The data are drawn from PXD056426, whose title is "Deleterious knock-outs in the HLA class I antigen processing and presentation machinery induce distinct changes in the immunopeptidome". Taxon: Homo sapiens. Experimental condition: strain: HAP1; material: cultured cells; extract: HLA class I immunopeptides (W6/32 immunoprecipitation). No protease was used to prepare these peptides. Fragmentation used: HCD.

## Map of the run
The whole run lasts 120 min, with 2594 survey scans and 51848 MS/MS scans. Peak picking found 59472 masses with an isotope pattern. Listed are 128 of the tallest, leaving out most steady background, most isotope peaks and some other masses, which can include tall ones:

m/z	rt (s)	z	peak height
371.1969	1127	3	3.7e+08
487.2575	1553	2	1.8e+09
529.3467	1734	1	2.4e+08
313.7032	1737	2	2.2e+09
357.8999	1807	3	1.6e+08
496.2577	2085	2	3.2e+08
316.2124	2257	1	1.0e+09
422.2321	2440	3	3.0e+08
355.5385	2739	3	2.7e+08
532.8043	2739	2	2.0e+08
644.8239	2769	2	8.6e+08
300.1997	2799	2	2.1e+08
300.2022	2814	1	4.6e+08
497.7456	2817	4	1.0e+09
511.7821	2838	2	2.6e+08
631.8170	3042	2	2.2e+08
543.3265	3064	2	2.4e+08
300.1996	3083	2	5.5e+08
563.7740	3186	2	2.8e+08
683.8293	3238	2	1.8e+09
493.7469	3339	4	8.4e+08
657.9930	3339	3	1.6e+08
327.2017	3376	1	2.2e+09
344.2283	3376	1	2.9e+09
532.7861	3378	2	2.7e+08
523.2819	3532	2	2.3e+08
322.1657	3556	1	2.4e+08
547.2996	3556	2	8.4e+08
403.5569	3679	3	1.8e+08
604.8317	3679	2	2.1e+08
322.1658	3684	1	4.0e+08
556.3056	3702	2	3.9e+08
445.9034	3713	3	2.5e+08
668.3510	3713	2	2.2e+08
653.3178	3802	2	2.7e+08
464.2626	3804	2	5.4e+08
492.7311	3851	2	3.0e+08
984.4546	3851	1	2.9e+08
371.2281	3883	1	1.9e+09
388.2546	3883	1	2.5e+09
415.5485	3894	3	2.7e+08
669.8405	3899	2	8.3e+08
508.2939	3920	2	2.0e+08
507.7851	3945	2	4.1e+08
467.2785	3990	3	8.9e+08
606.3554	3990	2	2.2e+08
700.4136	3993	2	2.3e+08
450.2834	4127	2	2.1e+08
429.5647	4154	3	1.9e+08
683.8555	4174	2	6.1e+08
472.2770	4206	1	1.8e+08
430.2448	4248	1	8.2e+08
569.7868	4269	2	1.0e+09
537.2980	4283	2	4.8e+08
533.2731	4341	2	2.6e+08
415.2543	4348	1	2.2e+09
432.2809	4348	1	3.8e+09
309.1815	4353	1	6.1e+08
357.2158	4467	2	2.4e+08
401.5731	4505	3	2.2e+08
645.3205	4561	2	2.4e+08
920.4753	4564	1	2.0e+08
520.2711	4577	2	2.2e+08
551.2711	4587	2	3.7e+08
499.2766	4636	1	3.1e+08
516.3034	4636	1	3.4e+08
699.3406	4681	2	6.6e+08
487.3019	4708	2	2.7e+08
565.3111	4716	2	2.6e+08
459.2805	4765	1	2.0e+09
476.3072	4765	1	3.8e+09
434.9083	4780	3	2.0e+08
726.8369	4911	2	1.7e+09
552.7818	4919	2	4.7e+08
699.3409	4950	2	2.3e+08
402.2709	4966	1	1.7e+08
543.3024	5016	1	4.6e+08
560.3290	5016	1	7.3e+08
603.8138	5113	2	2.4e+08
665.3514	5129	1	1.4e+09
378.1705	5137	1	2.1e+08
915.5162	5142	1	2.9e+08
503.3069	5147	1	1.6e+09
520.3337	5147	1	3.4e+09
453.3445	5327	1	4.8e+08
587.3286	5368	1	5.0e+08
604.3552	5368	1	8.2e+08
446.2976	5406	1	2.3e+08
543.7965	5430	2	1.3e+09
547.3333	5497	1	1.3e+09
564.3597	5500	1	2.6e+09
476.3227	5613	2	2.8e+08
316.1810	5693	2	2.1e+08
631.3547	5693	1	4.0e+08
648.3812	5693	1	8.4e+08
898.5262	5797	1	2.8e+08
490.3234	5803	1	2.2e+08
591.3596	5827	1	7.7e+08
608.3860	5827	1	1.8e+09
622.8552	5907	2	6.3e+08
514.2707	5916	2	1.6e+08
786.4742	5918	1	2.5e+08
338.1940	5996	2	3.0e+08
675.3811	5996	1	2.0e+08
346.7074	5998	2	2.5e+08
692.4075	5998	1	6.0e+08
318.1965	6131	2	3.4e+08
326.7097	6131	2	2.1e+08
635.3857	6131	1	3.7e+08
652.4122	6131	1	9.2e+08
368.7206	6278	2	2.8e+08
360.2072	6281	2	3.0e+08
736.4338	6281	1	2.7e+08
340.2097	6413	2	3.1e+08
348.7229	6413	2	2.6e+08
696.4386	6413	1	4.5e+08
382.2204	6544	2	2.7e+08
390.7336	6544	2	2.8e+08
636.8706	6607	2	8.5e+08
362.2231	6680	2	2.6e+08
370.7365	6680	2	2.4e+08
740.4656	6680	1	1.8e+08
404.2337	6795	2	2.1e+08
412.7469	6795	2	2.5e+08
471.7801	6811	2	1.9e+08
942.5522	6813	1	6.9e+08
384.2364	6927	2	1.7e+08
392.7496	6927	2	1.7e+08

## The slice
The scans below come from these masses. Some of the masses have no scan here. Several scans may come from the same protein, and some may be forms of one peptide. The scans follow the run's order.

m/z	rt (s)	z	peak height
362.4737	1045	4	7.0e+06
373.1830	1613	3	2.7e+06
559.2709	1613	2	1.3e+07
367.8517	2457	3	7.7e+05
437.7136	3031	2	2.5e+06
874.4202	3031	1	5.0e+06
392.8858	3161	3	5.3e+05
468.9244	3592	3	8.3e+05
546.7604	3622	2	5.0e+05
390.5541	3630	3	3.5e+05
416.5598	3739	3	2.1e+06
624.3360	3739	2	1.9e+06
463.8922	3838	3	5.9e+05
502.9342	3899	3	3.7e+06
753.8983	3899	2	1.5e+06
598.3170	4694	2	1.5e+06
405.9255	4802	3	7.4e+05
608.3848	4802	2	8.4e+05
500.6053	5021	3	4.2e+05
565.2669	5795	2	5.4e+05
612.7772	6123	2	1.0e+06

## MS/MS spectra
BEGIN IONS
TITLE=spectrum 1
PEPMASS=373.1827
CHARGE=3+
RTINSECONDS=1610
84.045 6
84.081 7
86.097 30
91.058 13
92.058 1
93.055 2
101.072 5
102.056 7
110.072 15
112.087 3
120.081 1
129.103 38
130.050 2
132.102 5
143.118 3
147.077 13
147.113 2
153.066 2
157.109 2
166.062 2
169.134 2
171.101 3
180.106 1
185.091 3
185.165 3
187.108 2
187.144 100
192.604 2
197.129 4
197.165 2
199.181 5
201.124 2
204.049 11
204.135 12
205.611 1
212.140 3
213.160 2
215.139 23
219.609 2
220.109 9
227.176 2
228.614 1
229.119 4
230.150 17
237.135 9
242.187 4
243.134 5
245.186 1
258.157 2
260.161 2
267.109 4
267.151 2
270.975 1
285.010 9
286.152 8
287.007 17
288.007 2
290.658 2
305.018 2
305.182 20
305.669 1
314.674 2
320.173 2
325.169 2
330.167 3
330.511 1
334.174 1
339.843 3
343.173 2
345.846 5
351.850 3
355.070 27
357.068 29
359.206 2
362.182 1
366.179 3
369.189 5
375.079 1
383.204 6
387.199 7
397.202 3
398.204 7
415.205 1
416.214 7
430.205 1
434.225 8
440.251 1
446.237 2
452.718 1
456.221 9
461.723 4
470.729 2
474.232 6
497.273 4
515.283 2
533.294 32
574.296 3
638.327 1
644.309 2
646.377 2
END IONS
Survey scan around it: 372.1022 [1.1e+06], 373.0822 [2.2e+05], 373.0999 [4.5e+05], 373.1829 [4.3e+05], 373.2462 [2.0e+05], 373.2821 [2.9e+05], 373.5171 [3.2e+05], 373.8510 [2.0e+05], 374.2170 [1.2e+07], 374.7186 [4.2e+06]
Interpretation: RETSM(ox)VHEL
Certainty: confident
Fragment assignments:
mz,ion
84.045,imm E-H2O
86.097,imm L/I
102.056,imm E
110.072,imm H
112.087,imm R-NH3
132.102,y1
228.614,b4-H2O 2+
243.134,y2-H2O
258.157,a2
286.152,b2
351.850,parent-CH4SO 3+
359.206,a3
369.189,b3-H2O
387.199,b3
398.204,y3
446.237,a4
456.221,b4-H2O
474.232,b4
497.273,y4
644.309,y5

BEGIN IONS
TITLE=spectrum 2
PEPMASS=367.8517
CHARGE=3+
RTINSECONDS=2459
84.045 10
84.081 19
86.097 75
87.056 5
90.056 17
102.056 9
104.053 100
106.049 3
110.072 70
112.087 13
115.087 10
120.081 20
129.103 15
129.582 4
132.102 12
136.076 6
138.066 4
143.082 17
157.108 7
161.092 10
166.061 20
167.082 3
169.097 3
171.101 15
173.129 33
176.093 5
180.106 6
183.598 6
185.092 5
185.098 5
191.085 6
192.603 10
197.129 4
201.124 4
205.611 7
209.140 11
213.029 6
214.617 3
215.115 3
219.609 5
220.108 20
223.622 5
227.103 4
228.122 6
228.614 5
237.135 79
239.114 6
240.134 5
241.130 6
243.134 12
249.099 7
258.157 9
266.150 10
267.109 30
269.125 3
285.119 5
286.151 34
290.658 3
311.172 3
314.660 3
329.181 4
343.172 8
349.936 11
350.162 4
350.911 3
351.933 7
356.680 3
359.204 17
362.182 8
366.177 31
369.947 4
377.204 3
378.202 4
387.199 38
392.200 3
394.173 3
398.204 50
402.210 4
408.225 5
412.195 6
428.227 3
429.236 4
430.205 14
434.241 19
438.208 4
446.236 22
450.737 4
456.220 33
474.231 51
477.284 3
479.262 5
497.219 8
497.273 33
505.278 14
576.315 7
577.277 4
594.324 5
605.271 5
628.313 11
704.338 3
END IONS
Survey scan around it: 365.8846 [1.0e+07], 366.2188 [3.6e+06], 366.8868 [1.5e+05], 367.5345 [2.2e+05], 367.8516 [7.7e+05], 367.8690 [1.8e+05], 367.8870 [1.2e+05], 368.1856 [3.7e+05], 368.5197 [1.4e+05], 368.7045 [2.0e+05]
Against scan 1, this peptide measures about 15.99 Da lighter. Recurring here: that scan's b2, b3, b4, y1, y3 and y4. Shifted by that mass: scan 1's y5 to 628.313.
Interpretation: RETSMVHEL
Certainty: confident
Fragment assignments:
mz,ion
84.045,imm E-H2O
86.097,imm L/I
102.056,imm E
104.053,imm M
110.072,imm H
112.087,imm R-NH3
132.102,y1
185.098,b3-H2O 2+
209.140,internal VH-CO
228.614,b4-H2O 2+
237.135,internal VH
239.114,internal HE-CO
240.134,y4-H2O 2+
243.134,y2-H2O
249.099,internal HE-H2O
258.157,a2
267.109,internal HE
269.125,b2-NH3
286.151,b2
314.660,y5 2+
359.204,a3
366.177,internal VHE
387.199,b3
398.204,y3
412.195,b7-H2O 2+
446.236,a4
456.220,b4-H2O
474.231,b4
479.262,y4-H2O
497.219,internal MVHE
497.273,y4
577.277,a5
605.271,b5
628.313,y5
704.338,b6

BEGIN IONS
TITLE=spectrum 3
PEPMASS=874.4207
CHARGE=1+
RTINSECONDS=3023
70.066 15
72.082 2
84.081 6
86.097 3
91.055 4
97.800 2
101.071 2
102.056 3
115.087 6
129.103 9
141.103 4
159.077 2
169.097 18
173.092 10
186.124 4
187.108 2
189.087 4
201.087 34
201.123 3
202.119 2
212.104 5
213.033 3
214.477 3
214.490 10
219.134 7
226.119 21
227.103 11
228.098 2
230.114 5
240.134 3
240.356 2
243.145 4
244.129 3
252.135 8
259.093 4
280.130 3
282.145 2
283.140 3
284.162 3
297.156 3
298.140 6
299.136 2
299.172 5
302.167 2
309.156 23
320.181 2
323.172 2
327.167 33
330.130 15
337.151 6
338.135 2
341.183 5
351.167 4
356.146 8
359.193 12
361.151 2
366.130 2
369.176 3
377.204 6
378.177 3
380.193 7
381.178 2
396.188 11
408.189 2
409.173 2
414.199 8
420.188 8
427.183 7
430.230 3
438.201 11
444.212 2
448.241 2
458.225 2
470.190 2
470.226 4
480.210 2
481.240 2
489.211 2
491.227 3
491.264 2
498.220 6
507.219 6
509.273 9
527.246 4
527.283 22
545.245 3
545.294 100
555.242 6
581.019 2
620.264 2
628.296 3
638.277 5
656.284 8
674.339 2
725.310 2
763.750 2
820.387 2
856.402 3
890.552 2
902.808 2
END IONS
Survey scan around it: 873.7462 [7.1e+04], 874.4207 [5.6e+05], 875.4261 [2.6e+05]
Interpretation: AEEPAGTSL
Certainty: confident
Fragment assignments:
mz,ion
70.066,imm P
86.097,imm L/I
102.056,imm E
141.103,internal PA-CO
159.077,internal GT
169.097,internal PA
173.092,a2
189.087,internal TS
201.087,b2
201.123,y2-H2O
212.104,internal AGT-H2O
219.134,y2
226.119,internal PAG
227.103,internal EP
230.114,internal AGT
259.093,internal EE
280.130,internal EPA-H2O
298.140,internal EPA
320.181,y3
327.167,internal PAGT
330.130,b3
338.135,internal EEP-H2O
356.146,internal EEP
359.193,y4-H2O
377.204,y4
409.173,b4-H2O
414.199,internal PAGTS
427.183,b4
430.230,y5-H2O
448.241,y5
470.226,a5
480.210,b5-H2O
498.220,b5
527.246,a6
527.283,y6-H2O
545.294,y6
555.242,b6
628.296,a7
638.277,b7-H2O
656.284,b7
674.339,y7
725.310,b8-H2O
856.402,parent-H2O

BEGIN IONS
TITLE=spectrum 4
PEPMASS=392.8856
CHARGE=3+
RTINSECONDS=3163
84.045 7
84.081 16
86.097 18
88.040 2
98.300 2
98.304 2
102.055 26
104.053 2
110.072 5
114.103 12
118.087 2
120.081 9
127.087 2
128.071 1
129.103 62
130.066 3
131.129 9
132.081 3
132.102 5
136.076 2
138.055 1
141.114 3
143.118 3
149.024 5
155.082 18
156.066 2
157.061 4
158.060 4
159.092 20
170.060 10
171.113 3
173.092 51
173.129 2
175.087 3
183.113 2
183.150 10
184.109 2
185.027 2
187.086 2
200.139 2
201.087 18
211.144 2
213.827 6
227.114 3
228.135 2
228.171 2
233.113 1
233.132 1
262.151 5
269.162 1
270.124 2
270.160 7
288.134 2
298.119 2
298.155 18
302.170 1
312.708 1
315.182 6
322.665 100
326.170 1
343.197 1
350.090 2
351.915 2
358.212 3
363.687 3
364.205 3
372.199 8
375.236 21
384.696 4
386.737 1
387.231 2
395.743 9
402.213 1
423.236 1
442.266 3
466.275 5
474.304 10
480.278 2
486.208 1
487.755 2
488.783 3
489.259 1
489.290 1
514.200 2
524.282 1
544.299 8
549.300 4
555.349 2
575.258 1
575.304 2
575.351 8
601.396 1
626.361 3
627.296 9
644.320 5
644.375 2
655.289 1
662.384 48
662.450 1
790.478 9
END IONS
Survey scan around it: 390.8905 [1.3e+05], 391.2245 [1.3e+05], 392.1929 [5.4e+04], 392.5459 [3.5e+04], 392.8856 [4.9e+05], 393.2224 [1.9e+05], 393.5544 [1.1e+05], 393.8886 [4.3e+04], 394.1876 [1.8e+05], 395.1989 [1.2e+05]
Interpretation: AEWKSTVSRL
Certainty: confident
Fragment assignments:
mz,ion
84.045,imm E-H2O
84.081,imm K-NH3
86.097,imm L/I
102.055,imm E
132.102,y1
159.092,imm W
173.092,a2
201.087,b2
358.212,y3-NH3
375.236,y3
386.737,y7-H2O 2+
387.231,y7-NH3 2+
395.743,y7 2+
402.213,internal WKS
474.304,y4
488.783,y8 2+
544.299,y9-H2O 2+
575.351,y5
644.375,y6-H2O
662.384,y6
790.478,y7

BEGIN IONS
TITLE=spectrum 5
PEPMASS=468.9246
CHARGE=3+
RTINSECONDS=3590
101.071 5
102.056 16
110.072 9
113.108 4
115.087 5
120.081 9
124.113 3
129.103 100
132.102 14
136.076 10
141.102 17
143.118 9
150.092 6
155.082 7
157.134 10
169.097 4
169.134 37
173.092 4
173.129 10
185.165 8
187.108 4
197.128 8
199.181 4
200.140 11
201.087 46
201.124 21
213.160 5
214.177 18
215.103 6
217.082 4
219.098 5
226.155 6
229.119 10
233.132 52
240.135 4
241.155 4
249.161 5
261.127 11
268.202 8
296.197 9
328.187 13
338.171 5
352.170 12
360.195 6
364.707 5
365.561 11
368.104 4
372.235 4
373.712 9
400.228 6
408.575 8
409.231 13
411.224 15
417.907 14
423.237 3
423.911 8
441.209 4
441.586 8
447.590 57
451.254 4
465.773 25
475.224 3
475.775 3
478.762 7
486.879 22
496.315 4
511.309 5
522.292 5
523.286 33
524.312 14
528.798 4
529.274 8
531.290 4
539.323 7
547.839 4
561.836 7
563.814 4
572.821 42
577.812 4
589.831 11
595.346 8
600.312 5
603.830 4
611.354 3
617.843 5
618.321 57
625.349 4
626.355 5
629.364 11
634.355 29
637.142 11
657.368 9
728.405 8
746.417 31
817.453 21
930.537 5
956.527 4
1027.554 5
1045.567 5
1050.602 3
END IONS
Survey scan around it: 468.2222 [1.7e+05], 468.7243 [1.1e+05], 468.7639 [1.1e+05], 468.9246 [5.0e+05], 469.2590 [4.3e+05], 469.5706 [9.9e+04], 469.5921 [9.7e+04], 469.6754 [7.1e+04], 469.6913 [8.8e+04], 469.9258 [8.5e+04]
Interpretation: M(ox)LVDLAKSRGVEA
Certainty: confident
Fragment assignments:
mz,ion
102.056,imm E
197.128,b2-CH4SO
201.087,y2-H2O
219.098,y2
233.132,a2
261.127,b2
296.197,b3-CH4SO
328.187,internal LVD
360.195,b3
364.707,y7-H2O 2+
372.235,internal KSR
373.712,y7 2+
400.228,y8-H2O 2+
409.231,y8 2+
411.224,b4-CH4SO
447.590,parent-CH4SO 3+
465.773,y9 2+
475.224,b4
523.286,y10 2+
524.312,b5-CH4SO
531.290,y5
563.814,y11-H2O 2+
572.821,y11 2+
595.346,b6-CH4SO
600.312,y6-H2O
618.321,y6
629.364,y12 2+
728.405,y7-H2O
746.417,y7
817.453,y8
930.537,y9
1027.554,y10-H2O
1045.567,y10

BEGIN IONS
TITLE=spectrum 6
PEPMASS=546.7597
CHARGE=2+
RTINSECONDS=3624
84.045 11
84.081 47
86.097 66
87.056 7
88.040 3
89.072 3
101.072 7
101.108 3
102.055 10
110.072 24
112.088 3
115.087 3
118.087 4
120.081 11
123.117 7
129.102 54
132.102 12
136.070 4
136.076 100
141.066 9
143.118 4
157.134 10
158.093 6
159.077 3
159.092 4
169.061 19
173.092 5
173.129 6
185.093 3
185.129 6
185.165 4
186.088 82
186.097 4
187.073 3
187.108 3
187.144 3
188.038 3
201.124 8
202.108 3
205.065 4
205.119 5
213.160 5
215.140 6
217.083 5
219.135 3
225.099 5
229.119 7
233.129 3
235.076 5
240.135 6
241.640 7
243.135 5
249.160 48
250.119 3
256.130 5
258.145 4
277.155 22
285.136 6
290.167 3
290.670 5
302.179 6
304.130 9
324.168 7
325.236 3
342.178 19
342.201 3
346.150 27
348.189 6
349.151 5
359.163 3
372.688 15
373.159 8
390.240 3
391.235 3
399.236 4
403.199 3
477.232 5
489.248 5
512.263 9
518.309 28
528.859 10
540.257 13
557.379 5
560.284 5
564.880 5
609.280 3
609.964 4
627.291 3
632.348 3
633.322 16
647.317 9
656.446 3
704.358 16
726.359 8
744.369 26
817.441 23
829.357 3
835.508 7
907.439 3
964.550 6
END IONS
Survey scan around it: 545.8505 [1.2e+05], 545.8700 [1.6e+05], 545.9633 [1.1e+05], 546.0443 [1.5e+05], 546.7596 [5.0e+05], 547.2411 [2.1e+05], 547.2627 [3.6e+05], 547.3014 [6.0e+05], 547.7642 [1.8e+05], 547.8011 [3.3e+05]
Interpretation: ANYPSAFHSV
Certainty: confident
Fragment assignments:
mz,ion
87.056,imm N
110.072,imm H
118.087,y1
120.081,imm F
136.076,imm Y
158.093,a2
169.061,b2-NH3
186.088,b2
187.108,y2-H2O
205.119,y2
256.130,internal PSA
324.168,y3-H2O
342.178,y3
349.151,b3
372.688,y7 2+
403.199,internal PSAF
489.248,y4
540.257,internal PSAFH
560.284,y5
627.291,internal PSAFHS
647.317,y6
726.359,y7-H2O
744.369,y7
907.439,y8

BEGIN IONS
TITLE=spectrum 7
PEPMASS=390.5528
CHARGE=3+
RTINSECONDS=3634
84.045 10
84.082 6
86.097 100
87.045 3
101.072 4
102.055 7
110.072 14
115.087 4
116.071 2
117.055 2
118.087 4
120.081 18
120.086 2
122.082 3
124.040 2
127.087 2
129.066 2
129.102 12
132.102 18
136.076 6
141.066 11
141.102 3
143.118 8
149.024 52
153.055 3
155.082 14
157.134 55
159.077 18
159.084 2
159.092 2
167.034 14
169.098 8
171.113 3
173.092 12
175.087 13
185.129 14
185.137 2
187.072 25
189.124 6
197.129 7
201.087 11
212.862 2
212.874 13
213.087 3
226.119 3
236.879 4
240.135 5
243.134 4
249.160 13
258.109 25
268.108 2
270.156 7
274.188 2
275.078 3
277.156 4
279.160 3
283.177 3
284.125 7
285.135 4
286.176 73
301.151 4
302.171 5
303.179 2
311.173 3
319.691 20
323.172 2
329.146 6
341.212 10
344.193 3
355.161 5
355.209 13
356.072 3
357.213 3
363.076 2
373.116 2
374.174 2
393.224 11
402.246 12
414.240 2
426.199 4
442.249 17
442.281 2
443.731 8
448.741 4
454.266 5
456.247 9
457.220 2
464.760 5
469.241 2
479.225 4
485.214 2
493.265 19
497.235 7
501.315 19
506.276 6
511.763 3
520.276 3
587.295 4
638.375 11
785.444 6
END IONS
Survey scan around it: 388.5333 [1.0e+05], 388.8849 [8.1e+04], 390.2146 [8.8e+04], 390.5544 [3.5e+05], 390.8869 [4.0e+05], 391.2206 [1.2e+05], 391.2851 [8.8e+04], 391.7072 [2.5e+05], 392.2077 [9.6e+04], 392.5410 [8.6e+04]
Interpretation: ALAEFHVQRV
Certainty: confident
Fragment assignments:
mz,ion
84.045,imm E-H2O
86.097,imm L/I
101.072,imm Q
102.055,imm E
110.072,imm H
118.087,y1
120.081,imm F
157.134,a2
185.129,b2
274.188,y2
319.691,y5 2+
393.224,y6 2+
402.246,y3
485.214,internal AEFH
493.265,y8 2+
501.315,y4
638.375,y5
785.444,y6

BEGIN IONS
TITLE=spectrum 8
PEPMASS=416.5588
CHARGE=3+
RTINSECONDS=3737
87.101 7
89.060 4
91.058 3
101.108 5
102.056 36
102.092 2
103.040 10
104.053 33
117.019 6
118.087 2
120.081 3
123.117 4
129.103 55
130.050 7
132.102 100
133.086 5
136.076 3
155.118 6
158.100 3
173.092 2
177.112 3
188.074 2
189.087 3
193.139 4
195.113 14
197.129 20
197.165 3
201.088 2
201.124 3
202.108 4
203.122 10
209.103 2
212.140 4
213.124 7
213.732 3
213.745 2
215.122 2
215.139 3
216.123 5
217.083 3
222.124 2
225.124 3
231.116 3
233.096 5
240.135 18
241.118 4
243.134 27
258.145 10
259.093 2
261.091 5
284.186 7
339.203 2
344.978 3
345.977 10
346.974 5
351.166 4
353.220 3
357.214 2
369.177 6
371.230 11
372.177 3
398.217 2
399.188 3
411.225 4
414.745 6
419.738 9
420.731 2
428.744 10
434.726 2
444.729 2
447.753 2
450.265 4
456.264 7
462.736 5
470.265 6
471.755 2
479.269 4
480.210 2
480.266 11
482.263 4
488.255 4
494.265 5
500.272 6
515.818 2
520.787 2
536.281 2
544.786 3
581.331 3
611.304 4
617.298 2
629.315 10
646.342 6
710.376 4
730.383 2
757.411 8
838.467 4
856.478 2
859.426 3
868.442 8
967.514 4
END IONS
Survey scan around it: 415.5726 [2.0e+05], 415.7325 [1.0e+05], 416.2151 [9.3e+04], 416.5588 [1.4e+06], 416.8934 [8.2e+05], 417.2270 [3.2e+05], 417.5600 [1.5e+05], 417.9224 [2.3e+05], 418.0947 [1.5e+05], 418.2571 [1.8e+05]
Interpretation: KELEEKVMEL
Certainty: confident
Fragment assignments:
mz,ion
101.108,a1
102.056,imm E
104.053,imm M
132.102,y1
177.112,b3-H2O 2+
203.122,internal VM-CO
231.116,internal VM
233.096,internal ME-CO
240.135,b2-H2O
241.118,b2-NH3
243.134,y2-H2O
258.145,b2
259.093,internal EE
261.091,internal ME
339.203,internal EKV-H2O
353.220,b3-H2O
357.214,internal EKV
371.230,b3
372.177,internal ELE
419.738,b7-H2O 2+
428.744,b7 2+
482.263,b4-H2O
488.255,internal EKVM
494.265,b8 2+
500.272,b4
611.304,b5-H2O
629.315,b5
730.383,y6-H2O
757.411,b6
838.467,b7-H2O
856.478,b7
859.426,y7-H2O

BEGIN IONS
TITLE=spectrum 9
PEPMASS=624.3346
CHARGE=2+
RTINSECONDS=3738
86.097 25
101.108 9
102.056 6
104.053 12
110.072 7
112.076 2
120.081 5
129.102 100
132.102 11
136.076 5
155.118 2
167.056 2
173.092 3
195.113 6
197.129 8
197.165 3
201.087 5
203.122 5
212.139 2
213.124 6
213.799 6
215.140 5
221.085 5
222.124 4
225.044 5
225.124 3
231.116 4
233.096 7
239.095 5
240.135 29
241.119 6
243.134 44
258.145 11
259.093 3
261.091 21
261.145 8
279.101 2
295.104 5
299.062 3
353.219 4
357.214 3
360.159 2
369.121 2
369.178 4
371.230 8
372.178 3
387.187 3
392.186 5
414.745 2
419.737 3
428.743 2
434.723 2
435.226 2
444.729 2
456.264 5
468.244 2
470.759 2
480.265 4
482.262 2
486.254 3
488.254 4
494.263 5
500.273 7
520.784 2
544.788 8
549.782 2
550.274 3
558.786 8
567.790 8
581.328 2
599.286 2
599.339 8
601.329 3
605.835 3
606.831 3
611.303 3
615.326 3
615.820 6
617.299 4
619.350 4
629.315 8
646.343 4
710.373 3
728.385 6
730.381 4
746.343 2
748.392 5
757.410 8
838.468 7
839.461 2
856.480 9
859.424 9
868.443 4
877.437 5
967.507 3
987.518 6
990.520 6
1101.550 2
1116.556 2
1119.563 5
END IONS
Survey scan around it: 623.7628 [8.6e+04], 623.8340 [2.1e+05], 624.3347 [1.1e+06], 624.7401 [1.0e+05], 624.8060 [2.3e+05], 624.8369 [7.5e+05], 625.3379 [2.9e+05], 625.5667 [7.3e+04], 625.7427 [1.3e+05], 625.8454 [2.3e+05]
Same neutral mass as scan 8, at another charge and at about the same time. Recurring here: scan 8's b3, b4, b5, b6, b7, b7 2+, b8 2+ and y1.
Interpretation: KELEEKVMEL
Certainty: confident
Fragment assignments:
mz,ion
86.097,imm L/I
101.108,a1
102.056,imm E
104.053,imm M
132.102,y1
203.122,internal VM-CO
231.116,internal VM
233.096,internal ME-CO
240.135,b2-H2O
241.119,b2-NH3
243.134,y2-H2O
258.145,b2
259.093,internal EE
261.091,internal ME
261.145,y2
353.219,b3-H2O
357.214,internal EKV
360.159,internal VME
369.178,internal EEK-H2O
371.230,b3
372.178,internal ELE
387.187,internal EEK
392.186,y3
419.737,b7-H2O 2+
428.743,b7 2+
482.262,b4-H2O
486.254,internal EEKV
488.254,internal EKVM
494.263,b8 2+
500.273,b4
549.782,b9-H2O 2+
550.274,b9-NH3 2+
558.786,b9 2+
611.303,b5-H2O
615.326,parent-H2O 2+
615.820,parent-NH3 2+
619.350,y5
629.315,b5
730.381,y6-H2O
748.392,y6
757.410,b6
838.468,b7-H2O
839.461,b7-NH3
856.480,b7
859.424,y7-H2O
877.437,y7
987.518,b8
990.520,y8
1101.550,y9-H2O
1116.556,b9
1119.563,y9

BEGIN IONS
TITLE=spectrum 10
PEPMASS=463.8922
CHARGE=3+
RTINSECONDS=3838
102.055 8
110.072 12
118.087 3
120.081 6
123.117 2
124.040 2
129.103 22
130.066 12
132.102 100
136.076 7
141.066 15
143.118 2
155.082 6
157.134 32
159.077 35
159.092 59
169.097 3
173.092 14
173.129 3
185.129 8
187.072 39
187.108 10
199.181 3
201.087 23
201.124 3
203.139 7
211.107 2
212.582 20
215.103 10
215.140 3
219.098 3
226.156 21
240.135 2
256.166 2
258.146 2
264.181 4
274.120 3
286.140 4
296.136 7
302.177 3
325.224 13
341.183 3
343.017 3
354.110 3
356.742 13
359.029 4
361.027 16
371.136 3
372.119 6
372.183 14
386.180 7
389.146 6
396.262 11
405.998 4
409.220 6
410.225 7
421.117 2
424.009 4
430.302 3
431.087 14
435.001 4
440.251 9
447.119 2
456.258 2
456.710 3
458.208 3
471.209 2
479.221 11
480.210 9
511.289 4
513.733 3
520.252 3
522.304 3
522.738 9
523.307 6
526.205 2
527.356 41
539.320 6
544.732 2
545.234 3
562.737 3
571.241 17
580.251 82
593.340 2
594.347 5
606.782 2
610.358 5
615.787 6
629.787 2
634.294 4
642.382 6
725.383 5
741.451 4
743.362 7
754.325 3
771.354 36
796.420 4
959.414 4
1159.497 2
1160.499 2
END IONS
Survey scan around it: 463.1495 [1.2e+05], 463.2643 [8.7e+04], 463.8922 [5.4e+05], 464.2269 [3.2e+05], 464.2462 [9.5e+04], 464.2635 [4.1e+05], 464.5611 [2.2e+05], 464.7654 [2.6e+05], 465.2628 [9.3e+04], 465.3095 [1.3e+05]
Interpretation: AEYRNHWSDVL
Certainty: possible
Not ruled out: AEYRNHWSDVI - possible
Fragment assignments (first sequence):
mz,ion
102.055,imm E
110.072,imm H
132.102,y1
136.076,imm Y
159.092,imm W
173.092,a2
201.087,b2
371.136,internal WSD-H2O
386.180,b6 2+
389.146,internal WSD
479.221,b7 2+
513.733,b8-H2O 2+
520.252,b4
522.738,b8 2+
526.205,internal HWSD
571.241,b9-H2O 2+
580.251,b9 2+
629.787,b10 2+
634.294,b5
743.362,a6
754.325,b6-NH3
771.354,b6
1159.497,b9
1160.499,b9 isotope

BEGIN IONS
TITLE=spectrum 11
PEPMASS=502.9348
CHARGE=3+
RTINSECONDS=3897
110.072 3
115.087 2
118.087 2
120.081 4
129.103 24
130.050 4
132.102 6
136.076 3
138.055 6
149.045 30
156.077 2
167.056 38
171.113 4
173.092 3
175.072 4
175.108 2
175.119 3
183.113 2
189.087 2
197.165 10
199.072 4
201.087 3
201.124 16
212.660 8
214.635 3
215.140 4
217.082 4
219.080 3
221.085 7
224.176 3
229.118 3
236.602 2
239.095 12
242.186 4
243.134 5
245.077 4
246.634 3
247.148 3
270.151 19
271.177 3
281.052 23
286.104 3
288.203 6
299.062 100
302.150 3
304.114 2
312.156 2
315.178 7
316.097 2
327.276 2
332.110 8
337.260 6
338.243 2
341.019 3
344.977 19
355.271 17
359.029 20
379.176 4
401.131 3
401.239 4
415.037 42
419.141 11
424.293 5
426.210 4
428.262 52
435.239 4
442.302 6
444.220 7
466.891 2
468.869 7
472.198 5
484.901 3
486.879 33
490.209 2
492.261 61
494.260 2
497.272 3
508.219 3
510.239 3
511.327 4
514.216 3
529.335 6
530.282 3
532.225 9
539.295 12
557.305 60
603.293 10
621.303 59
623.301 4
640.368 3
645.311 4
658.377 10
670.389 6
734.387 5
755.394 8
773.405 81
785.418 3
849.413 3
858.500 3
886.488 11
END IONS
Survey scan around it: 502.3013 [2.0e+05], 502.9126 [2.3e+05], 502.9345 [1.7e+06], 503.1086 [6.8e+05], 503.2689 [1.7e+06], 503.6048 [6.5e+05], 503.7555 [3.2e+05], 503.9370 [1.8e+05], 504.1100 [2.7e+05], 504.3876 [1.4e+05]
Interpretation: KLLSSEDIEGM(ox)RL
Certainty: confident
Fragment assignments:
mz,ion
132.102,y1
214.635,y4-CH4SO 2+
224.176,b2-H2O
242.186,b2
246.634,y4 2+
271.177,y2-NH3
286.104,internal SSE-H2O
288.203,y2
302.150,y5-H2O 2+
304.114,internal SSE
327.276,a3
332.110,internal SED
337.260,b3-H2O
338.243,b3-NH3
355.271,b3
401.239,internal LLSS
419.141,internal SSED
424.293,b4-H2O
428.262,y4-CH4SO
435.239,y3
442.302,b4
490.209,internal EGM(ox)R
492.261,y4
511.327,b5-H2O
529.335,b5
557.305,y5-CH4SO
603.293,y5-H2O
621.303,y5
640.368,b6-H2O
658.377,b6
670.389,y6-CH4SO
734.387,y6
755.394,b7-H2O
773.405,b7
785.418,y7-CH4SO
849.413,y7
858.500,a8
886.488,b8

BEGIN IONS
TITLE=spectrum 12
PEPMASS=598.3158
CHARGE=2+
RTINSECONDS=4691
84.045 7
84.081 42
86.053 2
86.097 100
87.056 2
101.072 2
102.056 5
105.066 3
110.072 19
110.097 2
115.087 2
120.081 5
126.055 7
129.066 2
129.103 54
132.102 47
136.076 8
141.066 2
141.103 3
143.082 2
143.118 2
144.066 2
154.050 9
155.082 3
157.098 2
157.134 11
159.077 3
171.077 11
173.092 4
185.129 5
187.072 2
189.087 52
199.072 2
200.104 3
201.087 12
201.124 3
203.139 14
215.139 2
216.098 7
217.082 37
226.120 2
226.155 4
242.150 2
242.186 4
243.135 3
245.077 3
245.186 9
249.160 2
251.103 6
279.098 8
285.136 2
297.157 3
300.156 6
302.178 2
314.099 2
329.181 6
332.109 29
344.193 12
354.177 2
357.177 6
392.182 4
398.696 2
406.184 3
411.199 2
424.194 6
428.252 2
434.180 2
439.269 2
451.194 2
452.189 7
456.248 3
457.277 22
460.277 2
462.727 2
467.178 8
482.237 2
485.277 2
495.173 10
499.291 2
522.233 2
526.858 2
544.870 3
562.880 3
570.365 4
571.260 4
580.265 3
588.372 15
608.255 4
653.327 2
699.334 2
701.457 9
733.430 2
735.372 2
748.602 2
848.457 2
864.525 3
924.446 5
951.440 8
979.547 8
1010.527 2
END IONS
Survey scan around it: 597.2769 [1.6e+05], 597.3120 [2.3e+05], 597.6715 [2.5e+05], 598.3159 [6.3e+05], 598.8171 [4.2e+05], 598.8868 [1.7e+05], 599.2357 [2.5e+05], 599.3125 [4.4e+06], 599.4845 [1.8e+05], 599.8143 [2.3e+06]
Interpretation: SEDYIKSGALL
Certainty: confident
Fragment assignments:
mz,ion
84.045,imm E-H2O
84.081,imm K-NH3
86.097,imm L/I
101.072,internal GA-CO
102.056,imm E
129.066,internal GA
132.102,y1
136.076,imm Y
157.134,internal AL-CO
185.129,internal AL
189.087,a2
199.072,b2-H2O
216.098,internal SGA
217.082,b2
242.150,internal GAL
242.186,internal IK
245.077,internal ED
245.186,y2
251.103,internal DY-CO
279.098,internal DY
314.099,b3-H2O
329.181,internal SGAL
332.109,b3
344.193,internal KSGA
392.182,internal DYI
460.277,y5
467.178,a4
495.173,b4
570.365,y6-H2O
580.265,a5
588.372,y6
608.255,b5
701.457,y7
864.525,y8
951.440,b9
979.547,y9

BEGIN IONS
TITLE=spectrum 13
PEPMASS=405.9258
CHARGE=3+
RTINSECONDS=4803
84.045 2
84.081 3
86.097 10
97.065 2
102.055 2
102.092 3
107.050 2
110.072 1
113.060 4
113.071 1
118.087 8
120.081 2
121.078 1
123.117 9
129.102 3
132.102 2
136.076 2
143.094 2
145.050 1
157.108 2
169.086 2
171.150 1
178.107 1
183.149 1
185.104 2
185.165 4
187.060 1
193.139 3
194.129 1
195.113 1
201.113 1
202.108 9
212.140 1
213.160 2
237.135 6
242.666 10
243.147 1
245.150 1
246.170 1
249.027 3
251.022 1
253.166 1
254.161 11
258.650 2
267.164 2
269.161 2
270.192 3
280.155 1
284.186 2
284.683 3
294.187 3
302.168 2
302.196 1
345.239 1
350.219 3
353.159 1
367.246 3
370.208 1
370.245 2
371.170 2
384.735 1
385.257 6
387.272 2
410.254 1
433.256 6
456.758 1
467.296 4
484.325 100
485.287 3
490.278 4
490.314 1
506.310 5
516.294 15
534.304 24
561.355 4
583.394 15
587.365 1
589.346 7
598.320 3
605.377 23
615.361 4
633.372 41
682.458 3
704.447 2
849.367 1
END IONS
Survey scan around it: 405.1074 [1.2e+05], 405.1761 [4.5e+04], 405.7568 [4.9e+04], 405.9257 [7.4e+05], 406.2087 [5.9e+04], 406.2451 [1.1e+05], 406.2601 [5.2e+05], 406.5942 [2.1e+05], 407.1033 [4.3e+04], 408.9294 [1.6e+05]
Interpretation: RLYTVVPRLV
Certainty: confident
Fragment assignments:
mz,ion
86.097,imm L/I
118.087,y1
136.076,imm Y
213.160,y2-H2O
242.666,y4 2+
253.166,b2-NH3
254.161,internal PR
258.650,b4-H2O 2+
270.192,b2
367.246,internal PRL
370.245,y3-NH3
387.272,y3
433.256,b3
467.296,y4-NH3
484.325,y4
506.310,a4
516.294,b4-H2O
534.304,b4
583.394,y5
605.377,a5
615.361,b5-H2O
633.372,b5
682.458,y6

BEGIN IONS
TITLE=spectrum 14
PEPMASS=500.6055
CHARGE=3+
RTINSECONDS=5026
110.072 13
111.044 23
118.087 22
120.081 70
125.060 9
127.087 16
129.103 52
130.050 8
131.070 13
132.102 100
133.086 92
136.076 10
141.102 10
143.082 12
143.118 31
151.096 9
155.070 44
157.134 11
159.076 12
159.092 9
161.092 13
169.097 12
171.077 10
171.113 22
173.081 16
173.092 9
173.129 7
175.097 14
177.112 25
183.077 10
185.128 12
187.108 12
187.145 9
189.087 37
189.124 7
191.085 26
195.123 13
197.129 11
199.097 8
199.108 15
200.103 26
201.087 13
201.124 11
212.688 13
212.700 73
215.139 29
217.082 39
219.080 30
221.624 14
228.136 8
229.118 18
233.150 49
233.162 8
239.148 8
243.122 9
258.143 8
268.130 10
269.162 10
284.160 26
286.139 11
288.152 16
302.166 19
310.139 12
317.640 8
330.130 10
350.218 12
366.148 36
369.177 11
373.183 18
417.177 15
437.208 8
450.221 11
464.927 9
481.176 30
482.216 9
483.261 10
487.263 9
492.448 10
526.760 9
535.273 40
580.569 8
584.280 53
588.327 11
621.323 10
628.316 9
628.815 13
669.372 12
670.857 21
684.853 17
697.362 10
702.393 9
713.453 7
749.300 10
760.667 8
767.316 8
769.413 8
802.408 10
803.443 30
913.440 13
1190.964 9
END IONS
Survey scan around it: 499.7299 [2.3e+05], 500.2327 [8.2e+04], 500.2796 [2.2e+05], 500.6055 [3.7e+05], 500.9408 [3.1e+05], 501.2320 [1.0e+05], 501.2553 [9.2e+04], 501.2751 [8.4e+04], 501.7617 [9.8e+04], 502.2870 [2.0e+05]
Interpretation: RESPNITDRWIL
Certainty: confident
Fragment assignments:
mz,ion
132.102,y1
159.092,imm W
373.183,b3
526.760,b9-NH3 2+
535.273,b9 2+
584.280,b5
628.316,b10 2+
628.815,b10 2+ isotope
669.372,a6
684.853,b11 2+
697.362,b6
702.393,y5
803.443,y6
913.440,b8

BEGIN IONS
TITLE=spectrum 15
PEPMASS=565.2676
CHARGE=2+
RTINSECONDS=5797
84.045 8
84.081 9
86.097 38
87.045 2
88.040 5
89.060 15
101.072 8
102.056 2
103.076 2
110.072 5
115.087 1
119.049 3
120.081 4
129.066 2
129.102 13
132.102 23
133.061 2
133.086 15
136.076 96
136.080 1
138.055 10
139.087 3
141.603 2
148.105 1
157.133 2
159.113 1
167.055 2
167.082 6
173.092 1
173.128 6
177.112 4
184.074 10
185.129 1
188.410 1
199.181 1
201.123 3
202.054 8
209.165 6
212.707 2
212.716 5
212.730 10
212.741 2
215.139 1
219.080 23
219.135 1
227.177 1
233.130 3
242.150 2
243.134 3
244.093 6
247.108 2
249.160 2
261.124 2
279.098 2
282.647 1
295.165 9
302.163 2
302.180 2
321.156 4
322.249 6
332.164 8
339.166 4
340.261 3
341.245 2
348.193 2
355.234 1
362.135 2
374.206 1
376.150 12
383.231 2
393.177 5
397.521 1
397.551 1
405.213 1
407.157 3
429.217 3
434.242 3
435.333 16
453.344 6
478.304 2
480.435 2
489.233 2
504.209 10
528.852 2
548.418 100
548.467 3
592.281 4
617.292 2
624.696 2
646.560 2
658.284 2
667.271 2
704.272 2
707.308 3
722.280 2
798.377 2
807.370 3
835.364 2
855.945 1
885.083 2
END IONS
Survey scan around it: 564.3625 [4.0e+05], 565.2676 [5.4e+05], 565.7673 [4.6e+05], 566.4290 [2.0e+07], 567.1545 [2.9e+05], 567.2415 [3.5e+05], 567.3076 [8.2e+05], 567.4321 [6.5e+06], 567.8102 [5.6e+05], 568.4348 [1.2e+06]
Interpretation: AM(ox)LPYDQYL
Certainty: confident
Fragment assignments:
mz,ion
84.045,imm Q-NH3
86.097,imm L/I
88.040,imm D
101.072,imm Q
132.102,y1
136.076,imm Y
219.080,b2
295.165,y2
332.164,b3
374.206,internal LPY
376.150,internal PYD
405.213,y3-H2O
407.157,internal YDQ
429.217,b4
489.233,internal LPYD
504.209,internal PYDQ
592.281,b5
667.271,internal PYDQY
707.308,b6
807.370,a7
835.364,b7

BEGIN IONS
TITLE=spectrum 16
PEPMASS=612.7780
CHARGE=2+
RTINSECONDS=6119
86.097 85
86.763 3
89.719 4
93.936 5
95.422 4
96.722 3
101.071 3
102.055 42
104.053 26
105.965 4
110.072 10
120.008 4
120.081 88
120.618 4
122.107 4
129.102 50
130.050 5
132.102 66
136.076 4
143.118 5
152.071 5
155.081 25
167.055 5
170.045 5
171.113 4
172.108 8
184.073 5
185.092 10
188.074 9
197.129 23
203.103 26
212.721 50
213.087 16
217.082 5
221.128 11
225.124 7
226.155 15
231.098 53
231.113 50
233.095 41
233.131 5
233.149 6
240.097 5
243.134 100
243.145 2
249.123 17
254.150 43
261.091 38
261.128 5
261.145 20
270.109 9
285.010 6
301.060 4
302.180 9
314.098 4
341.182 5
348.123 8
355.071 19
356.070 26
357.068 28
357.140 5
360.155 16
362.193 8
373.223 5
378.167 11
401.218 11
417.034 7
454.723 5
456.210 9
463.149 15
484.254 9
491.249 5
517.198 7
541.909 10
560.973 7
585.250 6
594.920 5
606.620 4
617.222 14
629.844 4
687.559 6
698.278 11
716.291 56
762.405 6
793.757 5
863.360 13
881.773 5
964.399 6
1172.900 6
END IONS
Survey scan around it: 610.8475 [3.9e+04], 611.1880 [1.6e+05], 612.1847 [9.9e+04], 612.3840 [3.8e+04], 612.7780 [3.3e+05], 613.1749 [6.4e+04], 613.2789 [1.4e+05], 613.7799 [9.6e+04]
Interpretation: MESDPGVFTEL
Certainty: confident
Fragment assignments:
mz,ion
86.097,imm L/I
102.055,imm E
104.053,imm M
120.081,imm F
132.102,y1
155.081,internal PG
185.092,internal DP-CO
203.103,internal TE-CO
213.087,internal DP
217.082,internal ES
221.128,internal FT-CO
231.098,internal TE
231.113,internal FT-H2O
233.095,a2
243.134,y2-H2O
249.123,internal FT
254.150,internal PGV
261.091,b2
261.145,y2
270.109,internal DPG
348.123,b3
357.140,internal SDPG
360.155,internal FTE-H2O
362.193,y3
378.167,internal FTE
401.218,internal PGVF
463.149,b4
491.249,y4-H2O
617.222,b6
698.278,b7-H2O
716.291,b7
762.405,y7
863.360,b8
964.399,b9

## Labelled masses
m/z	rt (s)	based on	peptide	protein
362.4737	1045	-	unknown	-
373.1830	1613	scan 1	RETSM(ox)VHEL	SEC61A1
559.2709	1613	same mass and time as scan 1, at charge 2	RETSM(ox)VHEL	SEC61A1
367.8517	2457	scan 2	RETSMVHEL	SEC61A1
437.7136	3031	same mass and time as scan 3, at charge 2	AEEPAGTSL	PEX26
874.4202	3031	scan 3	AEEPAGTSL	PEX26
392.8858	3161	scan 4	AEWKSTVSRL	IARS1
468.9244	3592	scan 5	M(ox)LVDLAKSRGVEA	GPI
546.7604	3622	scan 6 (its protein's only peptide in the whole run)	ANYPSAFHSV	DCAF5 (rests on one peptide)
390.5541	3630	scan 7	ALAEFHVQRV	PEX26
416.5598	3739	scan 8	KELEEKVMEL	EPB41
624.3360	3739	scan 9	KELEEKVMEL	EPB41
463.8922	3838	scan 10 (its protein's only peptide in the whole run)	AEYRNHWSDVL (I or L uncertain)	PLPPR2 (or a close relative) (rests on one peptide)
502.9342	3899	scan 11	KLLSSEDIEGM(ox)RL	METAP1
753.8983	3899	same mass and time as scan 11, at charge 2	KLLSSEDIEGM(ox)RL	METAP1
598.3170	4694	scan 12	SEDYIKSGALL	PSMD2
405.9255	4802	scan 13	RLYTVVPRLV	IARS1
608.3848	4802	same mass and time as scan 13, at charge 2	RLYTVVPRLV	IARS1
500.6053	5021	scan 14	RESPNITDRWIL	IARS1
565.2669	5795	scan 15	AM(ox)LPYDQYL	GPI
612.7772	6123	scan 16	MESDPGVFTEL	UCHL5

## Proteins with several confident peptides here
- Scans 3 and 7: 2 peptides of Peroxisome assembly protein 26 (PEX26, Q7Z412). These scans cover residues 71-79 and 158-167 of its 305 residues.
- Scans 4, 13 and 14: 3 peptides of Isoleucine--tRNA ligase, cytoplasmic (IARS1, P41252). These scans cover residues 129-138, 686-697 and 715-724 of its 1262 residues.
- Scans 5 and 15: 2 peptides of Glucose-6-phosphate isomerase (GPI, P06744). These scans cover residues 67-79 and 337-345 of its 558 residues.